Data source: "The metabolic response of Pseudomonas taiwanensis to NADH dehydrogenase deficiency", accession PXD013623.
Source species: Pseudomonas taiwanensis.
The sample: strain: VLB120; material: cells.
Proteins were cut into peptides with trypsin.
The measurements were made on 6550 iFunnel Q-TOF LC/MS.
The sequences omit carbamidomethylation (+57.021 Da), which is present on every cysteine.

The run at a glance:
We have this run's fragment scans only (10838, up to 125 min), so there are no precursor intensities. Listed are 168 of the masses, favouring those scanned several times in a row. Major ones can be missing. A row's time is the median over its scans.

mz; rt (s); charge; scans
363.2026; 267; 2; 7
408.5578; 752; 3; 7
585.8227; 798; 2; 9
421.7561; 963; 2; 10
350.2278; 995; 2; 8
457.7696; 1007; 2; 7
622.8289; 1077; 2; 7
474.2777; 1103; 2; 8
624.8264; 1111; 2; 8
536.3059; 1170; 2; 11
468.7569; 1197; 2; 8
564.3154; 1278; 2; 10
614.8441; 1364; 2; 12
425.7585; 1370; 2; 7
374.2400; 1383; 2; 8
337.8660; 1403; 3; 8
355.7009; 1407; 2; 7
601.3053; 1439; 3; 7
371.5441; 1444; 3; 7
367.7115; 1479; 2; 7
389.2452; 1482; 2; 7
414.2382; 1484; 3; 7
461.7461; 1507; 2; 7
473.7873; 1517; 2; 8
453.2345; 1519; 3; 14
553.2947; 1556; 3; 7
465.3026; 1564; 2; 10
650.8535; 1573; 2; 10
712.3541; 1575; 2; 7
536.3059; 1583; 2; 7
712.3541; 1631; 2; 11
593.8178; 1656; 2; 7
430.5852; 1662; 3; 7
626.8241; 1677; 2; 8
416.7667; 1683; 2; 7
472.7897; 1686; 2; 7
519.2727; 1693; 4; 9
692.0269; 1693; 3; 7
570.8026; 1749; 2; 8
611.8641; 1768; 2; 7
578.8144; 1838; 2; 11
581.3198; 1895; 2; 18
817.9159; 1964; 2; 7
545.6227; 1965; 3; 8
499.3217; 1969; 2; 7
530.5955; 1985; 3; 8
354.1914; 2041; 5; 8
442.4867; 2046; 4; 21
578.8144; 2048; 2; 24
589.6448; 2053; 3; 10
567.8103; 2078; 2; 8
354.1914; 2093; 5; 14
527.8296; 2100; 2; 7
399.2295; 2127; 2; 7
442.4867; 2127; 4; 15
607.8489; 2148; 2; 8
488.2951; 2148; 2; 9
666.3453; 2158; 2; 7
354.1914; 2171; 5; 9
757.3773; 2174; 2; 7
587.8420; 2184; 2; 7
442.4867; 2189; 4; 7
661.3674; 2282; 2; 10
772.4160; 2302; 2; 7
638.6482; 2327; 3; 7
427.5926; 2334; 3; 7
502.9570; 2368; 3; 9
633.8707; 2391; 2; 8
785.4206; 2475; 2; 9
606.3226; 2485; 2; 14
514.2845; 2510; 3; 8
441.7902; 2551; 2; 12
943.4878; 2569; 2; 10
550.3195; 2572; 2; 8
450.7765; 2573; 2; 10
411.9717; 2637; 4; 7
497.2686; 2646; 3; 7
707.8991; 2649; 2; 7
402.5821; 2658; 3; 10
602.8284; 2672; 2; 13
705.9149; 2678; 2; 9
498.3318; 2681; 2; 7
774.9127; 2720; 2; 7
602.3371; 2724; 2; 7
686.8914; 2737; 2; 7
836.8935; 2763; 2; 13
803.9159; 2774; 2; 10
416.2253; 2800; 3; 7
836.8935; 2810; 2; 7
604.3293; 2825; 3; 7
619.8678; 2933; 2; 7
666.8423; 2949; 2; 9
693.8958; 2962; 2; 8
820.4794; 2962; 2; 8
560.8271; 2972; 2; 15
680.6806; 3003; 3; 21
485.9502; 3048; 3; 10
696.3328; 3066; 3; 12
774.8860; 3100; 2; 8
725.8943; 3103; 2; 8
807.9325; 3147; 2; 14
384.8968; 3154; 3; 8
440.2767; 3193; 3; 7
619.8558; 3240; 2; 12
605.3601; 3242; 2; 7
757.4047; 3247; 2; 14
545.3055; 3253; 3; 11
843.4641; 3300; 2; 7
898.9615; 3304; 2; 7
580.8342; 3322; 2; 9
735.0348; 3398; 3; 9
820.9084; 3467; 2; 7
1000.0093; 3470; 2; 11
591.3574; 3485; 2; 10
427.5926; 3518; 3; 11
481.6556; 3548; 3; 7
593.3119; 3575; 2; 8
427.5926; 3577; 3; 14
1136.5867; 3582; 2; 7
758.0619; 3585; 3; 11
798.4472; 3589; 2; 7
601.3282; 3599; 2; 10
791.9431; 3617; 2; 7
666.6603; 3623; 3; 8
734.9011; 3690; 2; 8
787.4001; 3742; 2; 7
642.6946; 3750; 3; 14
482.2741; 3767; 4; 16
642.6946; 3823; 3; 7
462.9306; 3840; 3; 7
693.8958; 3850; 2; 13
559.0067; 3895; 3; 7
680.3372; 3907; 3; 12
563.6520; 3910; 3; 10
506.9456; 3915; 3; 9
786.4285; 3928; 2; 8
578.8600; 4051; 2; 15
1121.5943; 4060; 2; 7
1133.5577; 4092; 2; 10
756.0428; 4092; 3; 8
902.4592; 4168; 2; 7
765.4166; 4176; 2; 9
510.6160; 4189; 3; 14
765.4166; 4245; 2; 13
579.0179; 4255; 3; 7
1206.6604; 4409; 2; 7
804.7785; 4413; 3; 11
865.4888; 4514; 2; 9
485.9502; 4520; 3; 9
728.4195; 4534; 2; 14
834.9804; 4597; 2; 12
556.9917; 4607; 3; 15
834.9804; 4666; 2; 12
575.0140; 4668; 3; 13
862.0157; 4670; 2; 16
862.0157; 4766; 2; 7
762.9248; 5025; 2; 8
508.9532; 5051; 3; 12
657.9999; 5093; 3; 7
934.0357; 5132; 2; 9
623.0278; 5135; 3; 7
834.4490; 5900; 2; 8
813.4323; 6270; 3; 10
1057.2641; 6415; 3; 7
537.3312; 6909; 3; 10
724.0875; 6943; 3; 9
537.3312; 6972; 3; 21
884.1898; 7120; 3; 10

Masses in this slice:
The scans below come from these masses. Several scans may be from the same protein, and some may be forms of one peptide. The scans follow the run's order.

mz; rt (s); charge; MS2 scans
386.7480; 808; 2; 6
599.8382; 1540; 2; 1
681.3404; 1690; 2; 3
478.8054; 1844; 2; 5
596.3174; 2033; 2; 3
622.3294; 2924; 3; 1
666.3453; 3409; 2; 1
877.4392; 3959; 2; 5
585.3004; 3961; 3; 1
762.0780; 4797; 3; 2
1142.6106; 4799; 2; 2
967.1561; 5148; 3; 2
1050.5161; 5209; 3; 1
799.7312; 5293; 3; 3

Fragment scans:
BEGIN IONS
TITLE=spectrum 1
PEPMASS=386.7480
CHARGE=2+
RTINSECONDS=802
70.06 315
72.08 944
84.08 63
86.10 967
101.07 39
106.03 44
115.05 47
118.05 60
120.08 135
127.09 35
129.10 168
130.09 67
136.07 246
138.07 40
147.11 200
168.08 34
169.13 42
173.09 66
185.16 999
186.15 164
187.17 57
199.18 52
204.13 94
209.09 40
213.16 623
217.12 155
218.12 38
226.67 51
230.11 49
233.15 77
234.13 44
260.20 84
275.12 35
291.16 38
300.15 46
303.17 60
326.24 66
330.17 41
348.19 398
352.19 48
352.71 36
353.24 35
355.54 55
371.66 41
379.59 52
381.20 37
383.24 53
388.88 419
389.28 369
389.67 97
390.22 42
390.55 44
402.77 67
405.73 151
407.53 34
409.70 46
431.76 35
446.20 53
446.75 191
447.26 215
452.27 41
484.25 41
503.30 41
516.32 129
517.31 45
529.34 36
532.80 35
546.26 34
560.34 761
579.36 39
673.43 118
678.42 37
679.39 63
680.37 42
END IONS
Annotation: 72.08 = Imm-V, 84.08 = Imm-K-NH3, 86.10 = Imm-L/I, 129.10 = y1-H2O, 130.09 = y1-NH3, 147.11 = y1, 185.16 = a2, 204.13 = y2, 213.16 = b2, 291.16 = y3, 326.24 = b3, 330.17 = y4-H2O, 348.19 = y4, 447.26 = y5, 560.34 = y6, 673.43 = y7
ID: VLLVGSGK (prob. 0.99)
From: Probable cytosol aminopeptidase (pepA, A0ABR6V4P7)

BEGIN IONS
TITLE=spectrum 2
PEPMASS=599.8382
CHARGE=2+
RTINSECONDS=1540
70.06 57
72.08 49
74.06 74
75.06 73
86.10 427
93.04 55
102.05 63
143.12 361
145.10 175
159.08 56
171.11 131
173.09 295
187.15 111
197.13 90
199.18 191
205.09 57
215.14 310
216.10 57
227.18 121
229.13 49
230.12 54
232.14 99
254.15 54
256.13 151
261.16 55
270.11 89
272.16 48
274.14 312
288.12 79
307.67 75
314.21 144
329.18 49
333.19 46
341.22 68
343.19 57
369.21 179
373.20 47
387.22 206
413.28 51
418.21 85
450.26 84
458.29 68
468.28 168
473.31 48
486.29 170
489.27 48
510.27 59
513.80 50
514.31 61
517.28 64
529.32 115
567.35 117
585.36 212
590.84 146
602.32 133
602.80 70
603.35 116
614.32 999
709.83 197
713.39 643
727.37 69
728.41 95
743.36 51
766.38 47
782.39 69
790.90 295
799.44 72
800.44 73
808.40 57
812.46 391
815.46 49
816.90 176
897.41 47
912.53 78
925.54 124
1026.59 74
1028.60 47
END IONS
Annotation: 70.06 = Imm-P, 72.08 = Imm-V, 74.06 = a1, 86.10 = Imm-L/I, 102.05 = Imm-E, 145.10 = a2, 173.09 = b2, 232.14 = y2, 256.13 = b3-H2O, 274.14 = b3, 307.67 = y6²⁺, 314.21 = TLV internal, 369.21 = b4-H2O, 387.22 = b4, 418.21 = y4, 458.29 = a5, 468.28 = b5-H2O, 486.29 = b5, 513.80 = y10²⁺, 517.28 = y5, 567.35 = b6-H2O, 585.36 = b6, 590.84 = precursor-H2O²⁺, 614.32 = y6, 713.39 = y7, 812.46 = y8, 925.54 = y9, 1026.59 = y10
ID: TATLVVPVGEGR (prob. 0.99)
From: Probable cytosol aminopeptidase (pepA, A0ABR6V4P7)

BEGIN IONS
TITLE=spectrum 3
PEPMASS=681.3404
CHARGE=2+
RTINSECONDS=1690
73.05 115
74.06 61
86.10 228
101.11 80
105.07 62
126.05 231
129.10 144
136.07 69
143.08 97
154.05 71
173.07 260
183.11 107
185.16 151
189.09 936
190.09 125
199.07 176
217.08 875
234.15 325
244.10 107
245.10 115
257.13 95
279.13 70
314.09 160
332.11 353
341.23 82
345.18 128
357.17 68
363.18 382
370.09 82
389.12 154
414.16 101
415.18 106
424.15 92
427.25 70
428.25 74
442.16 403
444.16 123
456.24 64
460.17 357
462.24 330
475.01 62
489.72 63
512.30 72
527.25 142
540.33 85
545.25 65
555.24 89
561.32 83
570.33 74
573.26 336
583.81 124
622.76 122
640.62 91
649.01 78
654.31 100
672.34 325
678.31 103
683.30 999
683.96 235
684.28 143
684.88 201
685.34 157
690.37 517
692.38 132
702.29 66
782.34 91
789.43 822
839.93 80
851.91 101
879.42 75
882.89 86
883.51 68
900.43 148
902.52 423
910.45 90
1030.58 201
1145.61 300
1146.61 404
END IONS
Annotation: 86.10 = Imm-L/I, 101.11 = Imm-K, 129.10 = y1-H2O, 189.09 = a2, 190.09 = a2 13C, 199.07 = b2-H2O, 217.08 = b2, 234.15 = y2, 314.09 = b3-H2O, 332.11 = b3, 345.18 = y3-H2O, 363.18 = y3, 389.12 = b4, 427.25 = VEVV internal, 442.16 = b5-H2O, 460.17 = b5, 545.25 = a6, 555.24 = b6-H2O, 561.32 = y5, 573.26 = b6, 654.31 = b7-H2O, 672.34 = precursor-H2O²⁺, 690.37 = y6, 789.43 = y7, 900.43 = b9, 902.52 = y8, 1030.58 = y10, 1145.61 = y11, 1146.61 = y11 13C
ID: SEDGALVEVVESK (prob. 0.99)
From: CTP synthase (pyrG, A0ABR6VB49)

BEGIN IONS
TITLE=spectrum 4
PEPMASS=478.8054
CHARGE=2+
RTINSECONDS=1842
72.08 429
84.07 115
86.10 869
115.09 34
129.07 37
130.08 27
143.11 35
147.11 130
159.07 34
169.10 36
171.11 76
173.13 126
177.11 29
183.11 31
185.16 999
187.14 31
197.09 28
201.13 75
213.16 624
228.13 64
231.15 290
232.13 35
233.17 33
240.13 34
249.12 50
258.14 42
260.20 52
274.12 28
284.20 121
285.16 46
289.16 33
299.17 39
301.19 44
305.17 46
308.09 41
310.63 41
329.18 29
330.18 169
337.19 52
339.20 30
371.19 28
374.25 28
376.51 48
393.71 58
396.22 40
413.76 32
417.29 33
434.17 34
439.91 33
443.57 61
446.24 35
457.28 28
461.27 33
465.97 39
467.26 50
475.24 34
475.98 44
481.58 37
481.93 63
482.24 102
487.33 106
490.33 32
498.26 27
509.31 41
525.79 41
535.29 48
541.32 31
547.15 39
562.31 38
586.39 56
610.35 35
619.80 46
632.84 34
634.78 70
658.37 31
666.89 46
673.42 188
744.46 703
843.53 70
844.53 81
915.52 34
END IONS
Annotation: 72.08 = Imm-V, 86.10 = Imm-L/I, 129.07 = AG internal, 130.08 = y1-NH3, 147.11 = y1, 159.07 = AS internal, 171.11 = VA internal, 185.16 = a2, 213.16 = b2, 228.13 = VAG internal, 260.20 = y2, 284.20 = b3, 329.18 = ASVA internal, 487.33 = y5, 586.39 = y6, 673.42 = y7, 744.46 = y8, 843.53 = y9
ID: LVASVAGVLK (prob. 0.99)
From: Probable cytosol aminopeptidase (pepA, A0ABR6V4P7)

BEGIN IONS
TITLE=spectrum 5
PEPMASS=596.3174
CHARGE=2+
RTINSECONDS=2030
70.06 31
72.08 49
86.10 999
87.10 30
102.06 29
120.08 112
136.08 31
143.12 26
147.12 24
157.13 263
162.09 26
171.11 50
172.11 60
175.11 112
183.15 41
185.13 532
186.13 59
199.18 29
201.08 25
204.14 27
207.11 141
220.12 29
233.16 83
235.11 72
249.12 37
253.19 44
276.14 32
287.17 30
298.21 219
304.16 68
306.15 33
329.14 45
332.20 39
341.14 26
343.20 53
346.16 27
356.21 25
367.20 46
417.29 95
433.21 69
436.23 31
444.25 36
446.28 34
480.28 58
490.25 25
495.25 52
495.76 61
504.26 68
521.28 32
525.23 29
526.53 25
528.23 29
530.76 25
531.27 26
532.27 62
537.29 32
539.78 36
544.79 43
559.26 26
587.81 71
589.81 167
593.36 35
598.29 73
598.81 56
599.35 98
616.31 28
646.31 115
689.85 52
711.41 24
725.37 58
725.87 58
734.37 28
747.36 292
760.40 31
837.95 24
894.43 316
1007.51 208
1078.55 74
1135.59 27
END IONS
Annotation: 72.08 = Imm-V, 86.10 = Imm-L/I, 102.06 = Imm-E, 120.08 = Imm-F, 157.13 = a2, 185.13 = b2, 249.12 = FT internal, 298.21 = b3, 304.16 = y2, 332.20 = ALF internal, 433.21 = y3, 495.25 = y8-H2O²⁺, 495.76 = y8-H2O²⁺ 13C, 504.26 = y8²⁺, 531.27 = y9-NH3²⁺, 532.27 = y4, 539.78 = y9²⁺, 587.81 = precursor-NH3²⁺, 646.31 = y5, 747.36 = y6, 894.43 = y7, 1007.51 = y8, 1078.55 = y9
ID: IALFTNVEER (prob. 0.99)
From: CTP synthase (pyrG, A0ABR6VB49)

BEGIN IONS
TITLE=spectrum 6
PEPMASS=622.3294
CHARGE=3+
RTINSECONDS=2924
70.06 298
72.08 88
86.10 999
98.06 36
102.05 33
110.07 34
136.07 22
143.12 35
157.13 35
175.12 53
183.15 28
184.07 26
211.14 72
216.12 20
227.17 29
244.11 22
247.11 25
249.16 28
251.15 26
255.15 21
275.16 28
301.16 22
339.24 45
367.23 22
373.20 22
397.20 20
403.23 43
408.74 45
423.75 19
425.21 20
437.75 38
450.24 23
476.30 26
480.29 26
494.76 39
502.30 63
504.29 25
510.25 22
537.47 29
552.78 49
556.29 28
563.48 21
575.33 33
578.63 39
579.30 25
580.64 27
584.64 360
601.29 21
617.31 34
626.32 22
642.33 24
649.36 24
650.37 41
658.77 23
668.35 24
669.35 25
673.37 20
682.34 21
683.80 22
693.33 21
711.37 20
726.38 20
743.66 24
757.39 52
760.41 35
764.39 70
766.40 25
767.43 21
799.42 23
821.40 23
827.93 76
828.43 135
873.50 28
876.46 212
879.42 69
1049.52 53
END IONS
Annotation: 70.06 = Imm-P, 72.08 = Imm-V, 86.10 = Imm-L/I, 102.05 = Imm-E, 110.07 = Imm-H, 175.12 = y1, 183.15 = a2, 211.14 = b2, 339.24 = a4, 367.23 = b4, 403.23 = y3, 408.74 = b8²⁺, 502.30 = y4, 504.29 = PGVLH internal, 575.33 = PGVLHA internal, 584.64 = y16³⁺, 649.36 = y5, 682.34 = b13²⁺, 693.33 = y12²⁺, 764.39 = y6, 799.42 = y14²⁺, 827.93 = y15²⁺, 828.43 = y15²⁺ 13C, 873.50 = b9, 876.46 = y16²⁺, 879.42 = y7, 1049.52 = y9
ID: IPGVLHAQGLDDFVVER (prob. 0.99)
From: CTP synthase (pyrG, A0ABR6VB49)

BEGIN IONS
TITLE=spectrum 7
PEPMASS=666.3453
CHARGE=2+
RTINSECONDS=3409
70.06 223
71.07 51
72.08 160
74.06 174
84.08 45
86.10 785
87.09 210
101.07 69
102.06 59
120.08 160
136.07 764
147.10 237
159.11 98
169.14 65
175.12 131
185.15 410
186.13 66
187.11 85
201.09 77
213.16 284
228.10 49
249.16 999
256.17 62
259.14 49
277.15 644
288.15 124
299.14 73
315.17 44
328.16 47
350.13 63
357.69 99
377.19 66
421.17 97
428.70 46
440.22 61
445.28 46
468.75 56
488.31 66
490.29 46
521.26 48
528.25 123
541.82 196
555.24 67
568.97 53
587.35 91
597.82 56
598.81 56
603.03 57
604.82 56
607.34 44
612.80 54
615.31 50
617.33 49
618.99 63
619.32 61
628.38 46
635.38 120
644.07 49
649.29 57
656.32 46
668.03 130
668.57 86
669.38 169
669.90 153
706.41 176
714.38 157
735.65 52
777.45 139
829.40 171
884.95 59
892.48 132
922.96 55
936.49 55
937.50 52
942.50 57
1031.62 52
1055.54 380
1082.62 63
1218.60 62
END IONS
Annotation: 86.10 = Imm-L/I, 120.08 = Imm-F, 136.07 = Imm-Y, 249.16 = a2, 277.15 = b2, 350.13 = YDA internal, 421.17 = YDAA internal, 440.22 = b3, 488.31 = y4, 555.24 = b4, 635.38 = y5, 706.41 = y6, 777.45 = y7, 892.48 = y8, 1055.54 = y9, 1218.60 = y10
ID: LYYDAAFDLIK (prob. 0.99)
From: Cell division coordinator CpoB (ybgF, A0ABR6VD08)

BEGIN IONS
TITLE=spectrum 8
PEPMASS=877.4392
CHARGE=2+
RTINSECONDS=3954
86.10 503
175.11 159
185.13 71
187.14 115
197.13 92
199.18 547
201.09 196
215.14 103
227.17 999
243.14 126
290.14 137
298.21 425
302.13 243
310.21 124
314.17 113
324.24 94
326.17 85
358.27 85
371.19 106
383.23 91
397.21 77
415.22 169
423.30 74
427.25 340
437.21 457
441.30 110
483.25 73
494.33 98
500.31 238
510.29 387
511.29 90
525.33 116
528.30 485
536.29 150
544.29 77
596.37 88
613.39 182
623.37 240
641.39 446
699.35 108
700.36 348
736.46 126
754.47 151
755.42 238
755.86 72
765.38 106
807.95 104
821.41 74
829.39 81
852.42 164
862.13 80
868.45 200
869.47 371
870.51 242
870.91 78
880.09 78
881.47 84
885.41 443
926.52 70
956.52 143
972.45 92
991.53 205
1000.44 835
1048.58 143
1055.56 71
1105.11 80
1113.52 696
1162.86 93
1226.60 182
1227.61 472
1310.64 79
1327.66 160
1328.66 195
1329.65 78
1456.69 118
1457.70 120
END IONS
Annotation: 86.10 = Imm-L/I, 187.14 = TL-CO internal, 197.13 = TL-H2O internal, 199.18 = a2, 201.09 = AE internal, 215.14 = TL internal, 227.17 = b2, 290.14 = y2, 298.21 = b3, 302.13 = AET internal, 314.17 = LAE internal, 415.22 = LAET internal, 427.25 = b4, 437.21 = y3, 500.31 = a5, 510.29 = b5-H2O, 528.30 = b5, 536.29 = y4, 613.39 = a6, 623.37 = b6-H2O, 641.39 = b6, 699.35 = y5, 736.46 = b7-H2O, 754.47 = b7, 755.86 = y13-NH3²⁺, 868.45 = precursor-H2O²⁺, 885.41 = y7, 926.52 = b9, 1000.44 = y8, 1055.56 = b10, 1113.52 = y9, 1226.60 = y10, 1310.64 = y11-NH3, 1327.66 = y11, 1328.66 = y11 13C, 1456.69 = y12, 1457.70 = y12 13C
ID: LLAETLLDGEYVFDR (prob. 0.90)
From: Probable cytosol aminopeptidase (pepA, A0ABR6V4P7)

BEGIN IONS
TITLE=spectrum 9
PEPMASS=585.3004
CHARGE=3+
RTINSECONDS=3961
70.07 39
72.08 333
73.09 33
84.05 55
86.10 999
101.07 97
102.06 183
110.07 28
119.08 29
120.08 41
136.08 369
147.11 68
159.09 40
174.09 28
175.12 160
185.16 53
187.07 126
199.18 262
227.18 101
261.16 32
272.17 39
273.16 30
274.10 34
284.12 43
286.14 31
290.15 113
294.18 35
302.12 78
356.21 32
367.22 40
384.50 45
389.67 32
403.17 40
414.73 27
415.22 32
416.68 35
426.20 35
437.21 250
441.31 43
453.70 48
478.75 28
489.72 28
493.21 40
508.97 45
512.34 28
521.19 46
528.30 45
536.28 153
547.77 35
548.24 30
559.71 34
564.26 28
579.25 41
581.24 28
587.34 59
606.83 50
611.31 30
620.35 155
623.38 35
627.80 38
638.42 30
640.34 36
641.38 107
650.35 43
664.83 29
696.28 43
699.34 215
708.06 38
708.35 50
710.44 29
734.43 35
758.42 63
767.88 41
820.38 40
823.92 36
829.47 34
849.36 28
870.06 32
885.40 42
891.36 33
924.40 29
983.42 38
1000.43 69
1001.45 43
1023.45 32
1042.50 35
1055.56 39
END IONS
Same neutral mass as scan 8, at another charge and at about the same time. The peaks in common include scan 8's b6, b10, y2, y3, y4, y5, y7 and y8.
Annotation: 72.08 = Imm-V, 84.05 = Imm-E-H2O, 86.10 = Imm-L/I, 102.06 = Imm-E, 120.08 = Imm-F, 136.08 = Imm-Y, 175.12 = y1, 187.07 = GE internal, 199.18 = a2, 227.18 = b2, 286.14 = LDG internal, 290.15 = y2, 437.21 = y3, 528.30 = b5, 536.28 = y4, 623.38 = b6-H2O, 641.38 = b6, 699.34 = y5, 885.40 = y7, 983.42 = y8-NH3, 1000.43 = y8, 1055.56 = b10
ID: LLAETLLDGEYVFDR (prob. 0.99)
From: Probable cytosol aminopeptidase (pepA, A0ABR6V4P7)

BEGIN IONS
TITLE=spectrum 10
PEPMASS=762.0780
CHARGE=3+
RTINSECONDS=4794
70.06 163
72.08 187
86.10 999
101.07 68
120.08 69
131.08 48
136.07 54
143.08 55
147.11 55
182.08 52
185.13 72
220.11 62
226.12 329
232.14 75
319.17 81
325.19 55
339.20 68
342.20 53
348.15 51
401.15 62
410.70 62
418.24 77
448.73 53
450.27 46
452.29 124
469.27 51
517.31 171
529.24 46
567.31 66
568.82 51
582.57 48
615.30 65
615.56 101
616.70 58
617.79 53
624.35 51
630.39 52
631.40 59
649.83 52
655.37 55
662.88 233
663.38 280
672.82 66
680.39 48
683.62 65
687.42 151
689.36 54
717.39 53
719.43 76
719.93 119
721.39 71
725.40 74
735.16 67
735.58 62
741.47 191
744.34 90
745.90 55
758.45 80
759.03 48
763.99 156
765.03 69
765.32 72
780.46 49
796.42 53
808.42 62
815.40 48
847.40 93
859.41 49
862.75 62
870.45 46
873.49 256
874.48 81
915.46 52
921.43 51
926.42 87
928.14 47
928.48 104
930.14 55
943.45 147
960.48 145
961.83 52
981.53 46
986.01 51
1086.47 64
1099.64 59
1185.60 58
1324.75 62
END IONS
Annotation: 70.06 = Imm-P, 72.08 = Imm-V, 86.10 = Imm-L/I, 101.07 = Imm-Q, 136.07 = Imm-Y, 232.14 = y2, 319.17 = y3, 339.20 = LPQ internal, 342.20 = LID internal, 418.24 = y4, 452.29 = LLPQ internal, 517.31 = y5, 567.31 = PQLID internal, 630.39 = y6, 662.88 = y13²⁺, 663.38 = y13²⁺ 13C, 687.42 = y7, 719.43 = y14²⁺, 719.93 = y14²⁺ 13C, 758.45 = y8, 847.40 = b7, 873.49 = y9, 943.45 = b8-NH3, 960.48 = b8, 1099.64 = y11, 1185.60 = b10, 1324.75 = y13
ID: YEVNNNLLPQLIDAGLVVSGR (prob. 0.95)
From: CTP synthase (pyrG, A0ABR6VB49)

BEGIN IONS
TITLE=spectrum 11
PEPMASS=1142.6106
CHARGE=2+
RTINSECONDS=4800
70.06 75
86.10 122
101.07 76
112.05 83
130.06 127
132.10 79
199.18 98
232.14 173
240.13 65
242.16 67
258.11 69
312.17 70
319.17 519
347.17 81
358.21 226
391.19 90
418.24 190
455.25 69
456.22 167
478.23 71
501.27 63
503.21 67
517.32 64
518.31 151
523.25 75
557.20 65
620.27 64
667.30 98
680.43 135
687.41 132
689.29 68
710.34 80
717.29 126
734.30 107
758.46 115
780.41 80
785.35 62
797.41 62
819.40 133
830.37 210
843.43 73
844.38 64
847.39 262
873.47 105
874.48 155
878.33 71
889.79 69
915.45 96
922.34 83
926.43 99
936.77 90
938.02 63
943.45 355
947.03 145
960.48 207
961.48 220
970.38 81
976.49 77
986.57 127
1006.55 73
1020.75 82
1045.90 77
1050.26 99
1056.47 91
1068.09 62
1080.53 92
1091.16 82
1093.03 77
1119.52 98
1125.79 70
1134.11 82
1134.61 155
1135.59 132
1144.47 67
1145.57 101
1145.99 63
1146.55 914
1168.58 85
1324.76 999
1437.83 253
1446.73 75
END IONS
Same neutral mass as scan 10, in a different charge state and at about the same time. The peaks in common include that scan's y2, y3, y4, y5, y7, y8, y9 and y13.
Annotation: 70.06 = Imm-P, 86.10 = Imm-L/I, 101.07 = Imm-Q, 232.14 = y2, 319.17 = y3, 418.24 = y4, 456.22 = NNNL internal, 517.32 = y5, 620.27 = b5, 687.41 = y7, 717.29 = b6-NH3, 734.30 = b6, 758.46 = y8, 819.40 = a7, 830.37 = b7-NH3, 847.39 = b7, 873.47 = y9, 938.02 = y18-H2O²⁺, 943.45 = b8-NH3, 947.03 = y18²⁺, 960.48 = b8, 961.48 = b8 13C, 986.57 = y10, 1134.11 = precursor-NH3²⁺, 1134.61 = precursor-NH3²⁺ 13C, 1168.58 = b10-NH3, 1324.76 = y13, 1437.83 = y14
ID: YEVNNNLLPQLIDAGLVVSGR (prob. 0.95)
From: CTP synthase (pyrG, A0ABR6VB49)

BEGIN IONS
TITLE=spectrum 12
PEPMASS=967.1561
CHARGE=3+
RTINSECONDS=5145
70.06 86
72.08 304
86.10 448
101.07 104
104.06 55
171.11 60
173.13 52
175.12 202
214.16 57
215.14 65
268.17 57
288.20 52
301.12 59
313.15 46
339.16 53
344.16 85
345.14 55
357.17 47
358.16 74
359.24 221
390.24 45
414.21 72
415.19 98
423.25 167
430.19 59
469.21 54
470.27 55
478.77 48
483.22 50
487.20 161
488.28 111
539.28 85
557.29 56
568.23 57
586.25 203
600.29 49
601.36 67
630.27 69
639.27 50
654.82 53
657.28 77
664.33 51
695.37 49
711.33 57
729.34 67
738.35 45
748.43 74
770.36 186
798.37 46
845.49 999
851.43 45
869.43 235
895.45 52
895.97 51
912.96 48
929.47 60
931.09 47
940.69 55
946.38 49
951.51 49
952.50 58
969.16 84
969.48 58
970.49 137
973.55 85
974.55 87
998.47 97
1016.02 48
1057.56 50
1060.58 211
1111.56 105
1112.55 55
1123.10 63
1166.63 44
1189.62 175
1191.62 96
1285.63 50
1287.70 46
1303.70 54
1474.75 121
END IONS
Annotation: 70.06 = Imm-P, 72.08 = Imm-V, 86.10 = Imm-L/I, 101.07 = a2, 171.11 = VA internal, 175.12 = y1, 288.20 = y2, 301.12 = b4, 313.15 = SQP internal, 345.14 = ESQ internal, 358.16 = DIE internal, 359.24 = y3, 423.25 = y7²⁺, 470.27 = y4-H2O, 488.28 = y4, 568.23 = b7-H2O, 586.25 = b7, 601.36 = y5, 639.27 = b8-H2O, 657.28 = b8, 748.43 = y6, 770.36 = b9, 845.49 = y7, 851.43 = b10-H2O, 869.43 = b10, 951.51 = y18²⁺, 970.49 = a11, 973.55 = y8, 974.55 = y8 13C, 998.47 = b11, 1016.02 = y19²⁺, 1060.58 = y9, 1111.56 = b12, 1189.62 = y10, 1474.75 = y13
ID: GAGDADVALVEIGGTVGDIESQPFLEAIR (prob. 0.99)
From: CTP synthase (pyrG, A0ABR6VB49)

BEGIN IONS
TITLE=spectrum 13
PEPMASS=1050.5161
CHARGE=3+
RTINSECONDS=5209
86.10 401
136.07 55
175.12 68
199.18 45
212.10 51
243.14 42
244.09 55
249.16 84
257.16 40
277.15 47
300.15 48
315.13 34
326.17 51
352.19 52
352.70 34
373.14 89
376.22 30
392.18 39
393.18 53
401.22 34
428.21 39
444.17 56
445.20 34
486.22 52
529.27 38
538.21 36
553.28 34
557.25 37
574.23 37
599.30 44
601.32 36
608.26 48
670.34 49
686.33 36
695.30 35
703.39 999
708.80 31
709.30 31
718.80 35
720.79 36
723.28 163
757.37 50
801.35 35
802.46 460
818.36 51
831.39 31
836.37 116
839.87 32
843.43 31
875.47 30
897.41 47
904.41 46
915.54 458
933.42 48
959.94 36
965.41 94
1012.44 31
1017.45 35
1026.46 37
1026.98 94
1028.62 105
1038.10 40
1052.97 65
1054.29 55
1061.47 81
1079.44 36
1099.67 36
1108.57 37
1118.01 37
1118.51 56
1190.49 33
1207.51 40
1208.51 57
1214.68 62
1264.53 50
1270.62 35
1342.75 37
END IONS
Annotation: 86.10 = Imm-L/I, 136.07 = Imm-Y, 175.12 = y1, 212.10 = PGG internal, 244.09 = EN internal, 249.16 = a2, 277.15 = b2, 300.15 = LEG internal, 315.13 = GADA internal, 352.19 = y7²⁺, 373.14 = EGAD internal, 392.18 = b3, 529.27 = PGGFGL internal, 608.26 = b5, 703.39 = y7, 723.28 = b6, 802.46 = y8, 818.36 = b7-H2O, 836.37 = b7, 915.54 = y9, 965.41 = b8, 1028.62 = y10, 1079.44 = b9, 1099.67 = y11, 1190.49 = b10-NH3, 1207.51 = b10, 1208.51 = b10 13C, 1214.68 = y12, 1264.53 = b11, 1342.75 = y14
ID: YIDSEDIENQGTSLLEGADAILVPGGFGLR (prob. 0.99)
From: CTP synthase (pyrG, A0ABR6VB49)

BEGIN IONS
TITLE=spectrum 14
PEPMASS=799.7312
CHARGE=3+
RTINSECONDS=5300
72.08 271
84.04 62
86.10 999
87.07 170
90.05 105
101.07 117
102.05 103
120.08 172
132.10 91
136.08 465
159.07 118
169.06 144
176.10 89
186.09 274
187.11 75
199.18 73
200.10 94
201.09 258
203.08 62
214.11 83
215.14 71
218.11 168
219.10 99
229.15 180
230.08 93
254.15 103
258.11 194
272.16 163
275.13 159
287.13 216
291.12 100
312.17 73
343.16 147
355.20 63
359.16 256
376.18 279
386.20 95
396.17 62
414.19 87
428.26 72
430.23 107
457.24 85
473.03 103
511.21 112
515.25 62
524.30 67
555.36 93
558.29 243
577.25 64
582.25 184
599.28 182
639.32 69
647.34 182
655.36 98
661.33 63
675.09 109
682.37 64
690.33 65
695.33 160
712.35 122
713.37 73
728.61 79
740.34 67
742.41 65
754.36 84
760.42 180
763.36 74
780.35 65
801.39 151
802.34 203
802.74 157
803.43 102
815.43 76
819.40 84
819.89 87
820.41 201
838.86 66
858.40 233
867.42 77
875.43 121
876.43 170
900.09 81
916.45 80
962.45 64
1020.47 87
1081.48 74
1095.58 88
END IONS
Annotation: 72.08 = Imm-V, 86.10 = Imm-L/I, 101.07 = Imm-Q, 102.05 = Imm-E, 120.08 = Imm-F, 136.08 = Imm-Y, 803.43 = y13²⁺
ID: TTMTQNNNFTTGRIYEHVLR with an M+1 precursor (prob. 0.55)
From: CTP synthase (pyrG, A0ABR6VB49), if the peptide is right

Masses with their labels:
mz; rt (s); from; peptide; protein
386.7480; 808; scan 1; VLLVGSGK; pepA
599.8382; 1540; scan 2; TATLVVPVGEGR; pepA
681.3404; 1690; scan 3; SEDGALVEVVESK; pyrG
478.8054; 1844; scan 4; LVASVAGVLK; pepA
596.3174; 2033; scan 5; IALFTNVEER; pyrG
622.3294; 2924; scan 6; IPGVLHAQGLDDFVVER; pyrG
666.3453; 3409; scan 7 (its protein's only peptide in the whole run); LYYDAAFDLIK; ybgF (rests on one peptide)
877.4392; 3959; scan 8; LLAETLLDGEYVFDR; pepA
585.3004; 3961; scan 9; LLAETLLDGEYVFDR; pepA
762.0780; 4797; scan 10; YEVNNNLLPQLIDAGLVVSGR; pyrG
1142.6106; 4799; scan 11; YEVNNNLLPQLIDAGLVVSGR; pyrG
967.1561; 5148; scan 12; GAGDADVALVEIGGTVGDIESQPFLEAIR; pyrG
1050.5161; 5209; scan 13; YIDSEDIENQGTSLLEGADAILVPGGFGLR; pyrG
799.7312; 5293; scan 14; TTMTQNNNFTTGRIYEHVLR with an M+1 precursor (uncertain); pyrG, if the peptide is right

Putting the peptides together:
- Scans 1, 2, 4, 8 and 9: 4 peptides of Probable cytosol aminopeptidase (pepA, A0ABR6V4P7). These scans cover residues 15-26, 73-80, 92-101 and 129-143 of its 497 residues.
- Scans 3, 5, 6, 10, 11, 12 and 13: 6 peptides of CTP synthase (pyrG, A0ABR6VB49). These scans cover residues 129-157, 223-232, 246-262, 326-355 and 470-503 of its 542 residues. Scan 14 may belong here too.